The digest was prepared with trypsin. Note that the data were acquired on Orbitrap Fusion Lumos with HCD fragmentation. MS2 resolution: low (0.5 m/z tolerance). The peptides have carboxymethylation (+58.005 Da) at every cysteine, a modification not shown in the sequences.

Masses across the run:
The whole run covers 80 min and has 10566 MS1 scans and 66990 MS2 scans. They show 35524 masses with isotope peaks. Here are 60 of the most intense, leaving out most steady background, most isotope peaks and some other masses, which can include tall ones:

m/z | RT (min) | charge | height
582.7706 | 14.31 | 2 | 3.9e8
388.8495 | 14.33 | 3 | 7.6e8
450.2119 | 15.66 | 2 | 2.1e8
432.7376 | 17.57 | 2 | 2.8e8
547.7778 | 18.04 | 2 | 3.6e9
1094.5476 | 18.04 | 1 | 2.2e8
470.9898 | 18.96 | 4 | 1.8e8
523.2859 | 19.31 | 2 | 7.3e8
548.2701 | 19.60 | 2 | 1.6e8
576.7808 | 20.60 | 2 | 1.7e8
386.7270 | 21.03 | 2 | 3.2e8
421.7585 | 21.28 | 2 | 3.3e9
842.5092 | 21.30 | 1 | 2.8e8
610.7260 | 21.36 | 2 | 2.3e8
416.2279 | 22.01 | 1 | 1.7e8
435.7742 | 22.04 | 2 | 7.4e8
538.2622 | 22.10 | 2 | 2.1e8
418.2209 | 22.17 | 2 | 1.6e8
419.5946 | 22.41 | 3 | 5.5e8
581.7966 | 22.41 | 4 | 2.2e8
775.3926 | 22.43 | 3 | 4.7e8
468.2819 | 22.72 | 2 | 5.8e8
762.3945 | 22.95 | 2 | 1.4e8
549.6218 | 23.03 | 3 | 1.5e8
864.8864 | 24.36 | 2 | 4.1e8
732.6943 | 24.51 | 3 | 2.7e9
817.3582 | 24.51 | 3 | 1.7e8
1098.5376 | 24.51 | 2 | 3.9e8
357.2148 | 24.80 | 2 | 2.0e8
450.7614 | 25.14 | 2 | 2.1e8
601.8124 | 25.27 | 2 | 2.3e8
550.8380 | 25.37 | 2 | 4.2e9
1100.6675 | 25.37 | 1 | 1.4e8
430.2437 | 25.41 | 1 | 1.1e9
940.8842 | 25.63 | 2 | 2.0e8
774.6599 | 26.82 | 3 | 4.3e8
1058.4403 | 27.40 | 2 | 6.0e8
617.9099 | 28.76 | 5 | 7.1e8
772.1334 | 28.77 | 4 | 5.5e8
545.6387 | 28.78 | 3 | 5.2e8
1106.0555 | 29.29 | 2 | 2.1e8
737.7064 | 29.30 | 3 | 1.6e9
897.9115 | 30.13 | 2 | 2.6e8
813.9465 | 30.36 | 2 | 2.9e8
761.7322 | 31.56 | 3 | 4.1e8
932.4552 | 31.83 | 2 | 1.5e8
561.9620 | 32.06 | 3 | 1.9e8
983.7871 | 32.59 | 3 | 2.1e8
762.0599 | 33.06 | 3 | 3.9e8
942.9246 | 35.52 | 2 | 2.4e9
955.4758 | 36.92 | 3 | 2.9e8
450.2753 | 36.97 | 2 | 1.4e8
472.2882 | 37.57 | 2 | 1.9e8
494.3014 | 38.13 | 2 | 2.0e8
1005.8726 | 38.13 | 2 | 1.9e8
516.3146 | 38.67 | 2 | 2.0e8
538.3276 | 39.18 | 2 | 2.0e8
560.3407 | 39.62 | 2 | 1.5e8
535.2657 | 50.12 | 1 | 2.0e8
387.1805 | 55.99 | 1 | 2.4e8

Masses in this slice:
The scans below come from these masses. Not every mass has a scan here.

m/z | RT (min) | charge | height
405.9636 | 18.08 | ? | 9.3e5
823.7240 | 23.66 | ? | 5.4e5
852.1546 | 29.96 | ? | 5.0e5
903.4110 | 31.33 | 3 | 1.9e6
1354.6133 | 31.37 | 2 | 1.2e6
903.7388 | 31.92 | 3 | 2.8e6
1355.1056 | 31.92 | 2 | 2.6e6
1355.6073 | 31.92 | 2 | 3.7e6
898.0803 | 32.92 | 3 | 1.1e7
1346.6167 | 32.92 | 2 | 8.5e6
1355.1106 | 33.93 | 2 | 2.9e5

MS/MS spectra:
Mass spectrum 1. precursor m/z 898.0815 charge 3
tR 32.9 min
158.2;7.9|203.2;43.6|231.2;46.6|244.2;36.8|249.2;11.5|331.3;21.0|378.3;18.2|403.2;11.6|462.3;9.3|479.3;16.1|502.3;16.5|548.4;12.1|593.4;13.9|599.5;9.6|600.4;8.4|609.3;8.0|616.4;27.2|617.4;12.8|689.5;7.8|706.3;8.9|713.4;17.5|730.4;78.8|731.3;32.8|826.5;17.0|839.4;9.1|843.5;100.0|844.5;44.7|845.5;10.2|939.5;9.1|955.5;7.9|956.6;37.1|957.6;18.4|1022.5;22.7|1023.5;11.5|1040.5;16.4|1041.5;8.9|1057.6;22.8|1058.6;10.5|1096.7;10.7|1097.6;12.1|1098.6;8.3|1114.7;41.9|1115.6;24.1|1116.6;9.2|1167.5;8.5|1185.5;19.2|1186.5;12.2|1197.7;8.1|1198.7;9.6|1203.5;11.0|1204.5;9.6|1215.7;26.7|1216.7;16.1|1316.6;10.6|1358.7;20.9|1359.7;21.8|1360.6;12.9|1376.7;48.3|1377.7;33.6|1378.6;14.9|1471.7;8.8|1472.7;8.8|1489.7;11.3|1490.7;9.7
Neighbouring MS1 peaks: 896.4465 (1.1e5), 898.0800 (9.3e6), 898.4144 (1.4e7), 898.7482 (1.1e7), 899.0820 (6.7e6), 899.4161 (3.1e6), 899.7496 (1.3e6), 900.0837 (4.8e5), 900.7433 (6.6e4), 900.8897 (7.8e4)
Assignment: MVFTSSADGGSYICTGTLLNNGNSPK, 99%
Peaks accounted for:
m/z 203.2: a2
m/z 231.2: b2
m/z 244.2: y2
m/z 331.3: y3
m/z 378.3: b3
m/z 479.3: b4
m/z 502.3: y5
m/z 548.4: b5-H2O
m/z 616.4: y6
m/z 617.4: y6 isotope
m/z 706.3: b7-H2O
m/z 713.4: y7-NH3
m/z 730.4: y7
m/z 731.3: y7 isotope
m/z 826.5: y8-NH3
m/z 839.4: b8
m/z 843.5: y8
m/z 844.5: y8 isotope
m/z 939.5: y9-NH3
m/z 956.6: y9
m/z 957.6: y9 isotope
m/z 1022.5: b11-H2O
m/z 1023.5: b11-H2O isotope
m/z 1040.5: b11
m/z 1041.5: b11 isotope
m/z 1057.6: y10
m/z 1058.6: y10 isotope
m/z 1097.6: y11-NH3
m/z 1098.6: y11-NH3 isotope
m/z 1114.7: y11
m/z 1115.6: y11 isotope
m/z 1185.5: b12-H2O
m/z 1186.5: b12-H2O isotope
m/z 1197.7: y12-H2O
m/z 1198.7: y12-NH3
m/z 1203.5: b12
m/z 1204.5: b12 isotope
m/z 1215.7: y12
m/z 1216.7: y12 isotope
m/z 1316.6: b13
m/z 1358.7: y13-H2O
m/z 1359.7: y13-NH3
m/z 1360.6: y13-NH3 isotope
m/z 1376.7: y13
m/z 1377.7: y13 isotope
m/z 1489.7: y14
m/z 1490.7: y14 isotope

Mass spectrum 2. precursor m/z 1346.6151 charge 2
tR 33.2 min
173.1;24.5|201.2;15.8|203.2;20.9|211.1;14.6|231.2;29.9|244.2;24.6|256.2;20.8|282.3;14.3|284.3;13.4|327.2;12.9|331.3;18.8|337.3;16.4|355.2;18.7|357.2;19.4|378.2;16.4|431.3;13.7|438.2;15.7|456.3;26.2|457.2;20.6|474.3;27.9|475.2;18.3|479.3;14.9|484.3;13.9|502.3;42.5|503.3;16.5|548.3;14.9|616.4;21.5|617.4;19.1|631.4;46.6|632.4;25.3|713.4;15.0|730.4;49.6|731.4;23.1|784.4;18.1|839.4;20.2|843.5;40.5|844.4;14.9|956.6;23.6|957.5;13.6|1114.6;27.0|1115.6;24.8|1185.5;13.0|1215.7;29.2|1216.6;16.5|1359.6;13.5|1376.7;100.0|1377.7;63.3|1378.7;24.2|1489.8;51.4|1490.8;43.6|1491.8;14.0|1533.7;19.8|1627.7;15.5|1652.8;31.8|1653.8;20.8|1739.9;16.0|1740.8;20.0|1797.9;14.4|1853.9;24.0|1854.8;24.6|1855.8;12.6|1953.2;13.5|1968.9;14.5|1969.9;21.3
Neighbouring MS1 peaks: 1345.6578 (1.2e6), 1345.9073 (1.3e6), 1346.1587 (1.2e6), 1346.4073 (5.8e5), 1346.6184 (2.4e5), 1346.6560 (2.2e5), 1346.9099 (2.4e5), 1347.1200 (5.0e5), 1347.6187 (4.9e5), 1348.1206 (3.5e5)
The same neutral mass as scan 1, in a different charge state and at about the same time. The peaks in common include that scan's y6, y7, y8, y9, y11, y12, y13 and y14.
Assignment: MVFTSSADGGSYICTGTLLNNGNSPK, 99%
Peaks accounted for:
m/z 203.2: a2
m/z 231.2: b2
m/z 244.2: y2
m/z 331.3: y3
m/z 378.2: b3
m/z 479.3: b4
m/z 484.3: y5-H2O
m/z 502.3: y5
m/z 503.3: y5 isotope
m/z 548.3: b5-H2O
m/z 616.4: y6
m/z 713.4: y7-NH3
m/z 730.4: y7
m/z 731.4: y7 isotope
m/z 839.4: b8
m/z 843.5: y8
m/z 844.4: y8 isotope
m/z 956.6: y9
m/z 957.5: y9 isotope
m/z 1114.6: y11
m/z 1185.5: b12-H2O
m/z 1215.7: y12
m/z 1216.6: y12 isotope
m/z 1359.6: y13-NH3
m/z 1376.7: y13
m/z 1377.7: y13 isotope
m/z 1489.8: y14
m/z 1490.8: y14 isotope
m/z 1652.8: y15
m/z 1653.8: y15 isotope
m/z 1739.9: y16
m/z 1740.8: y16 isotope
m/z 1853.9: y18
m/z 1854.8: y18 isotope
m/z 1968.9: y19
m/z 1969.9: y19 isotope

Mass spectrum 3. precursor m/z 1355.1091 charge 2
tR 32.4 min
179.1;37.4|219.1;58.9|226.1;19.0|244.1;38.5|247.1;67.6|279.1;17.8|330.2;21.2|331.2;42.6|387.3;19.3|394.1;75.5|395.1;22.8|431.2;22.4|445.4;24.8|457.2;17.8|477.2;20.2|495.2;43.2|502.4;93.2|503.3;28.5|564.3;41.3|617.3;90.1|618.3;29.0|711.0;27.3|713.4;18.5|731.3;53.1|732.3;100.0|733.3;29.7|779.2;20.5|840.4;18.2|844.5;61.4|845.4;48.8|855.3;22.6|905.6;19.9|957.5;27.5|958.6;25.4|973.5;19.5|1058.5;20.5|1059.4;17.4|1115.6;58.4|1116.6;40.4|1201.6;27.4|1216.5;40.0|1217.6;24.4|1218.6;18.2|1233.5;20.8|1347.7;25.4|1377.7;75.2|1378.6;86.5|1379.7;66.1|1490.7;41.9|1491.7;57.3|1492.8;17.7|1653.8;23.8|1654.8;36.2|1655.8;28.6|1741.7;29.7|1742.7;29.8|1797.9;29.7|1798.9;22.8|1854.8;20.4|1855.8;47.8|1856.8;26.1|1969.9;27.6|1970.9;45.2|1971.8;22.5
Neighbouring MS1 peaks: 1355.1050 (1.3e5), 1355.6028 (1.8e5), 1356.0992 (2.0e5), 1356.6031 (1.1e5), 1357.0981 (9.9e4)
Relative to scan 1, the neutral mass is about 16.98 Da heavier. Shared peaks include scan 1's y2, y3 and y5.
Assignment: M(+15.99)VFTSSADGGSYICTGTLLNN(+0.98)GNSPK, 90%
Peaks accounted for:
m/z 219.1: a2
m/z 226.1: y2-H2O
m/z 244.1: y2
m/z 247.1: b2
m/z 331.2: y3
m/z 394.1: b3
m/z 395.1: b3 isotope
m/z 445.4: y4
m/z 477.2: b4-H2O
m/z 495.2: b4
m/z 502.4: y5
m/z 503.3: y5 isotope
m/z 564.3: b5-H2O
m/z 617.3: y6
m/z 618.3: y6 isotope
m/z 731.3: y7
m/z 844.5: y8
m/z 855.3: b8
m/z 957.5: y9
m/z 1058.5: y10
m/z 1059.4: y10 isotope
m/z 1115.6: y11
m/z 1116.6: y11 isotope
m/z 1201.6: b12-H2O
m/z 1216.5: y12
m/z 1217.6: y12 isotope
m/z 1377.7: y13
m/z 1490.7: y14
m/z 1653.8: y15
m/z 1797.9: y17
m/z 1798.9: y17 isotope
m/z 1854.8: y18
m/z 1969.9: y19

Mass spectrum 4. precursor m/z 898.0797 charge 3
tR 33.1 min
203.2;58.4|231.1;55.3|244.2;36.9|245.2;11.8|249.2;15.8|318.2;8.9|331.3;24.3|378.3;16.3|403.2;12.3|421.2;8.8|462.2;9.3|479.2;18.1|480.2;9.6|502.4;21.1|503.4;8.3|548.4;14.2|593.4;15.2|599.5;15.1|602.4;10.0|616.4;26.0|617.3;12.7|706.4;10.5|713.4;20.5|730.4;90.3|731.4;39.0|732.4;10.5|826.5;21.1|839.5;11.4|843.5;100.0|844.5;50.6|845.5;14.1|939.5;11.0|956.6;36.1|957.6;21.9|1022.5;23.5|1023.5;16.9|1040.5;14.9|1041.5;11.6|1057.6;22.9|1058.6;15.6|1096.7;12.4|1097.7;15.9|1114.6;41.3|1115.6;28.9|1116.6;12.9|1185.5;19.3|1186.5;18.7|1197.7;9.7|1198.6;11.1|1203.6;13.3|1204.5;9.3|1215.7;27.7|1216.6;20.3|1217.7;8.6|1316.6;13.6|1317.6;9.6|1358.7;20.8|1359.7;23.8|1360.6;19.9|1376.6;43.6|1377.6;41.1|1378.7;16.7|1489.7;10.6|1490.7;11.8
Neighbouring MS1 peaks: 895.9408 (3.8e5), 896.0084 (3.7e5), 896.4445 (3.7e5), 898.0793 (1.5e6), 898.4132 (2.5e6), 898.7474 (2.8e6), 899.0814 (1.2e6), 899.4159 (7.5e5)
Same neutral mass as scan 2, in a different charge state and at about the same time. The peaks in common include that scan's y6, y7, y8, y9, y11, y12, y13 and y14.
Assignment: MVFTSSADGGSYICTGTLLNNGNSPK, 99%
Peaks accounted for:
m/z 203.2: a2
m/z 231.1: b2
m/z 244.2: y2
m/z 331.3: y3
m/z 378.3: b3
m/z 479.2: b4
m/z 502.4: y5
m/z 503.4: y5 isotope
m/z 548.4: b5-H2O
m/z 602.4: b12++
m/z 616.4: y6
m/z 617.3: y6 isotope
m/z 706.4: b7-H2O
m/z 713.4: y7-NH3
m/z 730.4: y7
m/z 731.4: y7 isotope
m/z 826.5: y8-NH3
m/z 839.5: b8
m/z 843.5: y8
m/z 844.5: y8 isotope
m/z 939.5: y9-NH3
m/z 956.6: y9
m/z 957.6: y9 isotope
m/z 1022.5: b11-H2O
m/z 1023.5: b11-H2O isotope
m/z 1040.5: b11
m/z 1041.5: b11 isotope
m/z 1057.6: y10
m/z 1058.6: y10 isotope
m/z 1114.6: y11
m/z 1115.6: y11 isotope
m/z 1185.5: b12-H2O
m/z 1197.7: y12-H2O
m/z 1198.6: y12-NH3
m/z 1203.6: b12
m/z 1204.5: b12 isotope
m/z 1215.7: y12
m/z 1216.6: y12 isotope
m/z 1316.6: b13
m/z 1317.6: b13 isotope
m/z 1358.7: y13-H2O
m/z 1359.7: y13-NH3
m/z 1360.6: y13-NH3 isotope
m/z 1376.6: y13
m/z 1377.6: y13 isotope
m/z 1489.7: y14
m/z 1490.7: y14 isotope

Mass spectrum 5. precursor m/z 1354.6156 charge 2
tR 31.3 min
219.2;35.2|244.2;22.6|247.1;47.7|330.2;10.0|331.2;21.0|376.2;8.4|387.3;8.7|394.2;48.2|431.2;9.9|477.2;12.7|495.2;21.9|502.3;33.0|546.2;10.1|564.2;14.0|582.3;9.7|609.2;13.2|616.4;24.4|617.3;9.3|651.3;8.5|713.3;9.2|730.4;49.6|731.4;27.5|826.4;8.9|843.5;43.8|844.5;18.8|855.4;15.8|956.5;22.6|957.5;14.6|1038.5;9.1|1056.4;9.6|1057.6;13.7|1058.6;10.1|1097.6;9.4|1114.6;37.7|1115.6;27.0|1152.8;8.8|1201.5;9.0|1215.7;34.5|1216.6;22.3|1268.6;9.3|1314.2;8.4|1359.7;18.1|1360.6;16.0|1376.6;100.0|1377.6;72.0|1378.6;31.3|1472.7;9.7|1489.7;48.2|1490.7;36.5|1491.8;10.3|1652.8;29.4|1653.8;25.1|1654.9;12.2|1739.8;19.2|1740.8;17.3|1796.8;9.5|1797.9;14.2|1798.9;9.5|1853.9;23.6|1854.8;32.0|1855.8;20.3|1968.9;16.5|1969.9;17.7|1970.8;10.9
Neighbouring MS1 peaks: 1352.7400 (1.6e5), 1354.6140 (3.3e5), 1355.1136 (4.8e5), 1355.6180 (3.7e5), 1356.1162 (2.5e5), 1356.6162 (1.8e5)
Relative to scan 3, this peptide measures about 0.99 Da lighter. Recurring here: that scan's b2, b3, b4, b8, y2, y3 and y5.
Assignment: M(+15.99)VFTSSADGGSYICTGTLLNNGNSPK, 99%
Peaks accounted for:
m/z 219.2: a2
m/z 244.2: y2
m/z 247.1: b2
m/z 331.2: y3
m/z 376.2: b3-H2O
m/z 394.2: b3
m/z 477.2: b4-H2O
m/z 495.2: b4
m/z 502.3: y5
m/z 564.2: b5-H2O
m/z 582.3: b5
m/z 616.4: y6
m/z 617.3: y6 isotope
m/z 651.3: b6-H2O
m/z 713.3: y7-NH3
m/z 730.4: y7
m/z 731.4: y7 isotope
m/z 826.4: y8-NH3
m/z 843.5: y8
m/z 844.5: y8 isotope
m/z 855.4: b8
m/z 956.5: y9
m/z 957.5: y9 isotope
m/z 1038.5: b11-H2O
m/z 1056.4: b11
m/z 1057.6: y10
m/z 1058.6: y10 isotope
m/z 1097.6: y11-NH3
m/z 1114.6: y11
m/z 1115.6: y11 isotope
m/z 1201.5: b12-H2O
m/z 1215.7: y12
m/z 1216.6: y12 isotope
m/z 1359.7: y13-NH3
m/z 1360.6: y13-NH3 isotope
m/z 1376.6: y13
m/z 1377.6: y13 isotope
m/z 1472.7: y14-NH3
m/z 1489.7: y14
m/z 1490.7: y14 isotope
m/z 1652.8: y15
m/z 1653.8: y15 isotope
m/z 1739.8: y16
m/z 1740.8: y16 isotope
m/z 1796.8: y17
m/z 1853.9: y18
m/z 1854.8: y18 isotope
m/z 1968.9: y19
m/z 1969.9: y19 isotope

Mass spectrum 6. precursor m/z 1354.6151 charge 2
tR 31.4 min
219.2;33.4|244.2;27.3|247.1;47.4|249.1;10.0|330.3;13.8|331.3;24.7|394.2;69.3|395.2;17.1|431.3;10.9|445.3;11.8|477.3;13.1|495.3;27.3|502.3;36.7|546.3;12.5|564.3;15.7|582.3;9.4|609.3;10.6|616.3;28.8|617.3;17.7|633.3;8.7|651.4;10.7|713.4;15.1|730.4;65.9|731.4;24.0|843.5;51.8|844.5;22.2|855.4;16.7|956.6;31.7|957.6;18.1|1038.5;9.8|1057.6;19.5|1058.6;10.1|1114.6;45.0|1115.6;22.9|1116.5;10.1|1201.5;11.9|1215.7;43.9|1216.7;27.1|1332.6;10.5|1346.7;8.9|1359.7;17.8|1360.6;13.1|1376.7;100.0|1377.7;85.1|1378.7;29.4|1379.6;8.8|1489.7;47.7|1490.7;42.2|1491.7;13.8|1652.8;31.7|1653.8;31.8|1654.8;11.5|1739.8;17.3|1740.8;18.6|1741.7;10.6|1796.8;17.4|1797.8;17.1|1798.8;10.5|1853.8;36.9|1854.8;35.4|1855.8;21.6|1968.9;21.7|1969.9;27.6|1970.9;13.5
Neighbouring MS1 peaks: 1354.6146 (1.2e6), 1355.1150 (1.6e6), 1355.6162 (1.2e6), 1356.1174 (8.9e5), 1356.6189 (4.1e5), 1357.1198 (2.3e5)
Same precursor as scan 5 and at about the same time. Shared peaks include that scan's y12, y13, y14, y15, y16, y17, y18 and y19.
Assignment: M(+15.99)VFTSSADGGSYICTGTLLNNGNSPK, 99%
Peaks accounted for:
m/z 219.2: a2
m/z 244.2: y2
m/z 247.1: b2
m/z 331.3: y3
m/z 394.2: b3
m/z 395.2: b3 isotope
m/z 445.3: y4
m/z 477.3: b4-H2O
m/z 495.3: b4
m/z 502.3: y5
m/z 564.3: b5-H2O
m/z 582.3: b5
m/z 616.3: y6
m/z 651.4: b6-H2O
m/z 713.4: y7-NH3
m/z 730.4: y7
m/z 731.4: y7 isotope
m/z 843.5: y8
m/z 844.5: y8 isotope
m/z 855.4: b8
m/z 956.6: y9
m/z 957.6: y9 isotope
m/z 1038.5: b11-H2O
m/z 1057.6: y10
m/z 1058.6: y10 isotope
m/z 1114.6: y11
m/z 1115.6: y11 isotope
m/z 1201.5: b12-H2O
m/z 1215.7: y12
m/z 1216.7: y12 isotope
m/z 1332.6: b13
m/z 1359.7: y13-NH3
m/z 1360.6: y13-NH3 isotope
m/z 1376.7: y13
m/z 1377.7: y13 isotope
m/z 1489.7: y14
m/z 1490.7: y14 isotope
m/z 1652.8: y15
m/z 1653.8: y15 isotope
m/z 1739.8: y16
m/z 1740.8: y16 isotope
m/z 1796.8: y17
m/z 1797.8: y17 isotope
m/z 1853.8: y18
m/z 1854.8: y18 isotope
m/z 1968.9: y19
m/z 1969.9: y19 isotope

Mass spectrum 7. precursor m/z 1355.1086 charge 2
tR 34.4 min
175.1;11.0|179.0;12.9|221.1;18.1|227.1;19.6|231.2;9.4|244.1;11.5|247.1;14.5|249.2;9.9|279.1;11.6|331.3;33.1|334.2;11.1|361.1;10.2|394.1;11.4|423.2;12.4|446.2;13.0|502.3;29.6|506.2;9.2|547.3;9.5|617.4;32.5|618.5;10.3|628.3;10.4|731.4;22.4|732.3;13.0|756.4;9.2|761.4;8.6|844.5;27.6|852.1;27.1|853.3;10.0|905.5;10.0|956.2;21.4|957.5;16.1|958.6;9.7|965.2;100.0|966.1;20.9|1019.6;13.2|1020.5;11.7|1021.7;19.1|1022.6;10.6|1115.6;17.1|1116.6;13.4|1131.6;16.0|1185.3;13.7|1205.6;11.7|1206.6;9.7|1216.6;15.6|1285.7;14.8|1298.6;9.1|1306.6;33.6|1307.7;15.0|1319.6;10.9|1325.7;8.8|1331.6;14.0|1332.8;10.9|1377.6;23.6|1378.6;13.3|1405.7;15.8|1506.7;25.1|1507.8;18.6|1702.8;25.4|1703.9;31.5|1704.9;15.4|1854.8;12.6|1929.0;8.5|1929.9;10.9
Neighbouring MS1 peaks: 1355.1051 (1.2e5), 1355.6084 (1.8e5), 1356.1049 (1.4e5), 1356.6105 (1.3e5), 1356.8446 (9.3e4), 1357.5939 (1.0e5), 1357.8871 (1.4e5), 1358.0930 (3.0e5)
The same precursor as scan 3, but 2 min later. Recurring here: scan 3's y6, y7, y8, y9, y11, y12, y13 and y18.
Assignment: M(+15.99)VFTSSADGGSYICTGTLLNN(+0.98)GNSPK, 95%; M(+15.99)VFTSSADGGSYICTGTLLNNGN(+0.98)SPK, 5%
The site of the modification is ambiguous.
Fragments explained for the leading candidate:
m/z 247.1: b2
m/z 331.3: y3
m/z 394.1: b3
m/z 502.3: y5
m/z 617.4: y6
m/z 618.5: y6 isotope
m/z 731.4: y7
m/z 732.3: y7 isotope
m/z 844.5: y8
m/z 957.5: y9
m/z 958.6: y9 isotope
m/z 1115.6: y11
m/z 1116.6: y11 isotope
m/z 1216.6: y12
m/z 1377.6: y13
m/z 1378.6: y13 isotope
m/z 1854.8: y18

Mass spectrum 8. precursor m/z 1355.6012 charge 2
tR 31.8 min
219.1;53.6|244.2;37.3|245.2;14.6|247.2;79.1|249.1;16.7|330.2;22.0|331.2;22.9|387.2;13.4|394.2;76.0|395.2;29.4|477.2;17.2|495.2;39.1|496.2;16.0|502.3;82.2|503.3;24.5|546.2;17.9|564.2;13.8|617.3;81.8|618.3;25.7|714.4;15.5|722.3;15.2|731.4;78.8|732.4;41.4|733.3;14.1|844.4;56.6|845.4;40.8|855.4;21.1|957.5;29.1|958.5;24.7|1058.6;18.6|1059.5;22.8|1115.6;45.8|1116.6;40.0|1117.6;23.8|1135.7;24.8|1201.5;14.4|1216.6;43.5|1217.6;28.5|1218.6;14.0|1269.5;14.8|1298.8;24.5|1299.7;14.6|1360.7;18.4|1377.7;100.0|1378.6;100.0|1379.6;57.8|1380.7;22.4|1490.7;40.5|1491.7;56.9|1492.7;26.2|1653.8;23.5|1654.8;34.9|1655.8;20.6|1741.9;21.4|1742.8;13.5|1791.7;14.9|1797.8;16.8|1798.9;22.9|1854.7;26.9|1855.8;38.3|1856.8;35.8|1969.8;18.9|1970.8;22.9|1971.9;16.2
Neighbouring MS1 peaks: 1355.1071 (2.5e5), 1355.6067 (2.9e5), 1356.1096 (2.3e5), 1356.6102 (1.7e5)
Relative to scan 3, the neutral mass is about 0.98 Da heavier. The peaks in common include scan 3's b2, b3, b4, b8, y2, y3, y5 and y6.
Assignment: M(+15.99)VFTSSADGGSYICTGTLLN(+0.98)N(+0.98)GNSPK, 65%; M(+15.99)VFTSSADGGSYICTGTLLNN(+0.98)GNSPK at M+1, 15%; M(+15.99)VFTSSADGGSYICTGTLLNN(+0.98)GN(+0.98)SPK, 5%
Fragments explained for the leading candidate:
m/z 219.1: a2
m/z 244.2: y2
m/z 247.2: b2
m/z 331.2: y3
m/z 394.2: b3
m/z 477.2: b4-H2O
m/z 495.2: b4
m/z 496.2: b4 isotope
m/z 502.3: y5
m/z 503.3: y5 isotope
m/z 564.2: b5-H2O
m/z 617.3: y6
m/z 618.3: y6 isotope
m/z 714.4: y7-H2O
m/z 722.3: b7-H2O
m/z 732.4: y7
m/z 733.3: y7 isotope
m/z 845.4: y8
m/z 855.4: b8
m/z 958.5: y9
m/z 1059.5: y10
m/z 1116.6: y11
m/z 1117.6: y11 isotope
m/z 1201.5: b12-H2O
m/z 1217.6: y12
m/z 1218.6: y12 isotope
m/z 1360.7: y13-H2O
m/z 1378.6: y13
m/z 1379.6: y13 isotope
m/z 1491.7: y14
m/z 1492.7: y14 isotope
m/z 1654.8: y15
m/z 1655.8: y15 isotope
m/z 1741.9: y16
m/z 1742.8: y16 isotope
m/z 1798.9: y17
m/z 1855.8: y18
m/z 1856.8: y18 isotope
m/z 1970.8: y19
m/z 1971.9: y19 isotope

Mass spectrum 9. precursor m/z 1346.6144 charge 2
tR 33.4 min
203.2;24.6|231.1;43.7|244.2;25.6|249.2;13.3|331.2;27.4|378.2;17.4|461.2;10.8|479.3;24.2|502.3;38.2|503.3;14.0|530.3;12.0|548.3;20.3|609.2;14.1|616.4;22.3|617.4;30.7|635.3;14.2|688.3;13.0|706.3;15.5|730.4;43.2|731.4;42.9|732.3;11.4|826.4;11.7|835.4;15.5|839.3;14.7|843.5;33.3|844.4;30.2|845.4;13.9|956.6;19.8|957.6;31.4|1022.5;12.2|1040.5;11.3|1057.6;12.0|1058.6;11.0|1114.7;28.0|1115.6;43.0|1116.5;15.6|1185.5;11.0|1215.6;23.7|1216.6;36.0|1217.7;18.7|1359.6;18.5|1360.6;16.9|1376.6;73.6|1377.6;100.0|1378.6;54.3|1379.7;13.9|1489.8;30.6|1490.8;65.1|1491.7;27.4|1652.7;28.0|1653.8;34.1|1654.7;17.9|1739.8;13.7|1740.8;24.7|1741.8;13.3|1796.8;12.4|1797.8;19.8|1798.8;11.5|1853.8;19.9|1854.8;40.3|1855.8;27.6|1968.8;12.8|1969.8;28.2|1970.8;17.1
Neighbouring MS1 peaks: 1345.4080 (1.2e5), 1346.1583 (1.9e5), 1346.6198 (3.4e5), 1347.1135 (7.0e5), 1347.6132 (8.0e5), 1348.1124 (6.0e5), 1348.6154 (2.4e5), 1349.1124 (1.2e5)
Same precursor as scan 2 and at about the same time. The peaks in common include scan 2's y11, y12, y13, y14, y15, y16, y18 and y19.
Assignment: MVFTSSADGGSYICTGTLLNNGNSPK, 99%
Peaks accounted for:
m/z 203.2: a2
m/z 231.1: b2
m/z 244.2: y2
m/z 331.2: y3
m/z 378.2: b3
m/z 461.2: b4-H2O
m/z 479.3: b4
m/z 502.3: y5
m/z 503.3: y5 isotope
m/z 548.3: b5-H2O
m/z 616.4: y6
m/z 635.3: b6-H2O
m/z 706.3: b7-H2O
m/z 730.4: y7
m/z 839.3: b8
m/z 843.5: y8
m/z 956.6: y9
m/z 1022.5: b11-H2O
m/z 1040.5: b11
m/z 1057.6: y10
m/z 1114.7: y11
m/z 1185.5: b12-H2O
m/z 1215.6: y12
m/z 1359.6: y13-NH3
m/z 1360.6: y13-NH3 isotope
m/z 1376.6: y13
m/z 1489.8: y14
m/z 1652.7: y15
m/z 1653.8: y15 isotope
m/z 1739.8: y16
m/z 1796.8: y17
m/z 1853.8: y18
m/z 1968.8: y19

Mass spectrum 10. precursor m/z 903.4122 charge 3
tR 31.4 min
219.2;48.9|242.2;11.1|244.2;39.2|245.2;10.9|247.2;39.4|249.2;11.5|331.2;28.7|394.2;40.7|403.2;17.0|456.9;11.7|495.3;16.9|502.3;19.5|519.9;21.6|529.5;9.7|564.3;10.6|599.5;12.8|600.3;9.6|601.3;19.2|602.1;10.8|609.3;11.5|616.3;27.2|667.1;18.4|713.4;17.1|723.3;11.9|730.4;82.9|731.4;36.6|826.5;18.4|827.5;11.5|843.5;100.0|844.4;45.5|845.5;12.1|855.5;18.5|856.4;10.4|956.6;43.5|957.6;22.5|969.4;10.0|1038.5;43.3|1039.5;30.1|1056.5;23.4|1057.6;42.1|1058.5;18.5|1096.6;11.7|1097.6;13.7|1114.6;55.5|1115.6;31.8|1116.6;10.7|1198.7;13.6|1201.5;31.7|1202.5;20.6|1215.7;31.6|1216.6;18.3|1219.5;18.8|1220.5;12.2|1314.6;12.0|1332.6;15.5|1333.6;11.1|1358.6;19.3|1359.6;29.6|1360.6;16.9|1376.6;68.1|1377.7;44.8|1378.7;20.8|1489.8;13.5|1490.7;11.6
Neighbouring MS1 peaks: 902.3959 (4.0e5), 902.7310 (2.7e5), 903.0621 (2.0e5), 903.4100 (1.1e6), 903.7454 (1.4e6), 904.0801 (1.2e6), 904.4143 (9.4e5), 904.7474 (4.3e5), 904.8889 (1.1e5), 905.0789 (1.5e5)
The same neutral mass as scan 6, at another charge and at about the same time. Shared peaks include scan 6's y7, y8, y9, y10, y11, y12, y13 and y14.
Assignment: M(+15.99)VFTSSADGGSYICTGTLLNNGNSPK, 99%
Peaks accounted for:
m/z 219.2: a2
m/z 244.2: y2
m/z 247.2: b2
m/z 331.2: y3
m/z 394.2: b3
m/z 495.3: b4
m/z 502.3: y5
m/z 529.5: y10++
m/z 564.3: b5-H2O
m/z 616.3: y6
m/z 667.1: b13++
m/z 713.4: y7-NH3
m/z 730.4: y7
m/z 731.4: y7 isotope
m/z 826.5: b16++ or y8-NH3
m/z 843.5: y8
m/z 844.4: y8 isotope
m/z 855.5: b8
m/z 856.4: b8 isotope
m/z 956.6: y9
m/z 957.6: y9 isotope
m/z 969.4: b10
m/z 1056.5: b11
m/z 1057.6: y10
m/z 1058.5: y10 isotope
m/z 1096.6: y11-H2O
m/z 1097.6: y11-NH3
m/z 1114.6: y11
m/z 1115.6: y11 isotope
m/z 1198.7: y12-NH3
m/z 1201.5: b12-H2O
m/z 1202.5: b12-H2O isotope
m/z 1215.7: y12
m/z 1216.6: y12 isotope
m/z 1219.5: b12
m/z 1220.5: b12 isotope
m/z 1332.6: b13
m/z 1333.6: b13 isotope
m/z 1358.6: y13-H2O
m/z 1359.6: y13-NH3
m/z 1360.6: y13-NH3 isotope
m/z 1376.6: y13
m/z 1377.7: y13 isotope
m/z 1489.8: y14
m/z 1490.7: y14 isotope

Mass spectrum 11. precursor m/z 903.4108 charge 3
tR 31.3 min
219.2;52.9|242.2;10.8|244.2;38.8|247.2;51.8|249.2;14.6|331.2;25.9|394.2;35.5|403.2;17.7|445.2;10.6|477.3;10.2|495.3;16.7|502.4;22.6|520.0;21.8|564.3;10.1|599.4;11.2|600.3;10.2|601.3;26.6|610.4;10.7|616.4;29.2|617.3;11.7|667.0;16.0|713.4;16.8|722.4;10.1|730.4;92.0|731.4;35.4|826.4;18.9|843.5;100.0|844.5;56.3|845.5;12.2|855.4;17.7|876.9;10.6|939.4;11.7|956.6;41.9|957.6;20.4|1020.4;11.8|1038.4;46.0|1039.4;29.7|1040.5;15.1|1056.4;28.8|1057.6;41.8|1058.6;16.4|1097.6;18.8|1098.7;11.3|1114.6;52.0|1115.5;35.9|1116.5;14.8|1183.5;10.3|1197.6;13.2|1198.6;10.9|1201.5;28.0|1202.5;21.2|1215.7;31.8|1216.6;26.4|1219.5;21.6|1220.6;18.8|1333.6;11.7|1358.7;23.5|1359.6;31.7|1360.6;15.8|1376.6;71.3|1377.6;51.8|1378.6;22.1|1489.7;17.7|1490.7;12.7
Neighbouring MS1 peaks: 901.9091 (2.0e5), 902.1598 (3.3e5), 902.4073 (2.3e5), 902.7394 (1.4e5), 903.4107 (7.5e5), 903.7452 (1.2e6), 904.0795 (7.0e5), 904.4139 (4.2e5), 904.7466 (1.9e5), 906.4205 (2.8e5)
Same precursor as scan 10 and at about the same time. The peaks in common include scan 10's y7, y8, y9, y10, y11, y12, y13 and y14.
Assignment: M(+15.99)VFTSSADGGSYICTGTLLNNGNSPK, 99%
Peaks accounted for:
m/z 219.2: a2
m/z 244.2: y2
m/z 247.2: b2
m/z 331.2: y3
m/z 394.2: b3
m/z 445.2: y4
m/z 477.3: b4-H2O
m/z 495.3: b4
m/z 502.4: y5
m/z 564.3: b5-H2O
m/z 599.4: y6-NH3
m/z 610.4: b12++
m/z 616.4: y6
m/z 617.3: y6 isotope
m/z 667.0: b13++
m/z 713.4: y7-NH3
m/z 722.4: b7-H2O
m/z 730.4: y7
m/z 731.4: y7 isotope
m/z 826.4: b16++ or y8-NH3
m/z 843.5: y8
m/z 844.5: y8 isotope
m/z 855.4: b8
m/z 876.9: b17++
m/z 956.6: y9
m/z 957.6: y9 isotope
m/z 1020.4: y20++
m/z 1056.4: b11
m/z 1057.6: y10
m/z 1058.6: y10 isotope
m/z 1097.6: y11-NH3
m/z 1098.7: y11-NH3 isotope
m/z 1114.6: y11
m/z 1115.5: y11 isotope
m/z 1197.6: y12-H2O
m/z 1201.5: b12-H2O
m/z 1202.5: b12-H2O isotope
m/z 1215.7: y12
m/z 1216.6: y12 isotope
m/z 1219.5: b12
m/z 1220.6: b12 isotope
m/z 1358.7: y13-H2O
m/z 1376.6: y13
m/z 1377.6: y13 isotope
m/z 1489.7: y14
m/z 1490.7: y14 isotope

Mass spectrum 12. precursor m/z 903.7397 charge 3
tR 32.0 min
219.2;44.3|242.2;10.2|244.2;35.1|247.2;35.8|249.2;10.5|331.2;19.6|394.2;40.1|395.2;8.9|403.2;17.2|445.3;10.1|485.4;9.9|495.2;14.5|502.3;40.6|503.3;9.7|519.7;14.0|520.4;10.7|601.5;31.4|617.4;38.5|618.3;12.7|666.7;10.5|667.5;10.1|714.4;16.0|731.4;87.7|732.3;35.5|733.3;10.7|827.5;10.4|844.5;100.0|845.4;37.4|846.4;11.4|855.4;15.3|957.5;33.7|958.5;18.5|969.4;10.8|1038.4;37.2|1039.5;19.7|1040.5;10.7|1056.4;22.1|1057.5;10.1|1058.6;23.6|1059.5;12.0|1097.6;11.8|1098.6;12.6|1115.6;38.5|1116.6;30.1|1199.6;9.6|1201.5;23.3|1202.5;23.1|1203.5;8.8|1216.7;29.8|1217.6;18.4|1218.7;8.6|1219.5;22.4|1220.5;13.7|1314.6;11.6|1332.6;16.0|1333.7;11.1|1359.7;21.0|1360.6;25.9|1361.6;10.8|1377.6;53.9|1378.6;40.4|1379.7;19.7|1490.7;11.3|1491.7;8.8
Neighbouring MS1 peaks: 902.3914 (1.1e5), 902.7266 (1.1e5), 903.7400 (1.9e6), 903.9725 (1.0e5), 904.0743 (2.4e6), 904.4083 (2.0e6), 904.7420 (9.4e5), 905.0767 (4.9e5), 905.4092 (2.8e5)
Same neutral mass as scan 7, in a different charge state, but 2 min earlier. The peaks in common include that scan's y5, y6, y7, y8, y9, y11, y12 and y13.
Assignment: M(+15.99)VFTSSADGGSYICTGTLLNN(+0.98)GNSPK, 98%
Peaks accounted for:
m/z 219.2: a2
m/z 244.2: y2
m/z 247.2: b2
m/z 331.2: y3
m/z 394.2: b3
m/z 395.2: b3 isotope
m/z 445.3: y4
m/z 485.4: b10++ or y5-NH3
m/z 495.2: b4
m/z 502.3: y5
m/z 503.3: y5 isotope
m/z 617.4: y6
m/z 618.3: y6 isotope
m/z 666.7: b13++
m/z 714.4: y7-NH3
m/z 731.4: y7
m/z 732.3: y7 isotope
m/z 827.5: y15++ or y8-NH3
m/z 844.5: y8
m/z 845.4: y8 isotope
m/z 855.4: b8
m/z 957.5: y9
m/z 958.5: y9 isotope
m/z 969.4: b10
m/z 1038.4: b11-H2O or b20-H2O++
m/z 1056.4: b11
m/z 1057.5: b11 isotope
m/z 1058.6: y10
m/z 1059.5: y10 isotope
m/z 1097.6: y11-H2O
m/z 1115.6: y11
m/z 1116.6: y11 isotope
m/z 1199.6: y12-NH3
m/z 1201.5: b12-H2O
m/z 1216.7: y12
m/z 1217.6: y12 isotope
m/z 1219.5: b12
m/z 1220.5: b12 isotope
m/z 1314.6: b13-H2O
m/z 1332.6: b13
m/z 1333.7: b13 isotope
m/z 1359.7: y13-H2O
m/z 1360.6: y13-NH3
m/z 1361.6: y13-NH3 isotope
m/z 1377.6: y13
m/z 1378.6: y13 isotope
m/z 1490.7: y14
m/z 1491.7: y14 isotope

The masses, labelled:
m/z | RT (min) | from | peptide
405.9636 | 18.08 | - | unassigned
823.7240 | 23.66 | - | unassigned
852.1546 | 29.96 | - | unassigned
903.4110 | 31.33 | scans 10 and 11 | M(+15.99)VFTSSADGGSYICTGTLLNNGNSPK
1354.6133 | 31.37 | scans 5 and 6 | M(+15.99)VFTSSADGGSYICTGTLLNNGNSPK
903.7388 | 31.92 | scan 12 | M(+15.99)VFTSSADGGSYICTGTLLNN(+0.98)GNSPK
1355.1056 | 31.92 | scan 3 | M(+15.99)VFTSSADGGSYICTGTLLNN(+0.98)GNSPK
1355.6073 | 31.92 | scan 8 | M(+15.99)VFTSSADGGSYICTGTLLN(+0.98)N(+0.98)GNSPK (modification uncertain)
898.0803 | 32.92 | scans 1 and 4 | MVFTSSADGGSYICTGTLLNNGNSPK
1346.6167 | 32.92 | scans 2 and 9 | MVFTSSADGGSYICTGTLLNNGNSPK
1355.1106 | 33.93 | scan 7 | M(+15.99)VFTSSADGGSYICTGTLLNN(+0.98)GNSPK (site uncertain)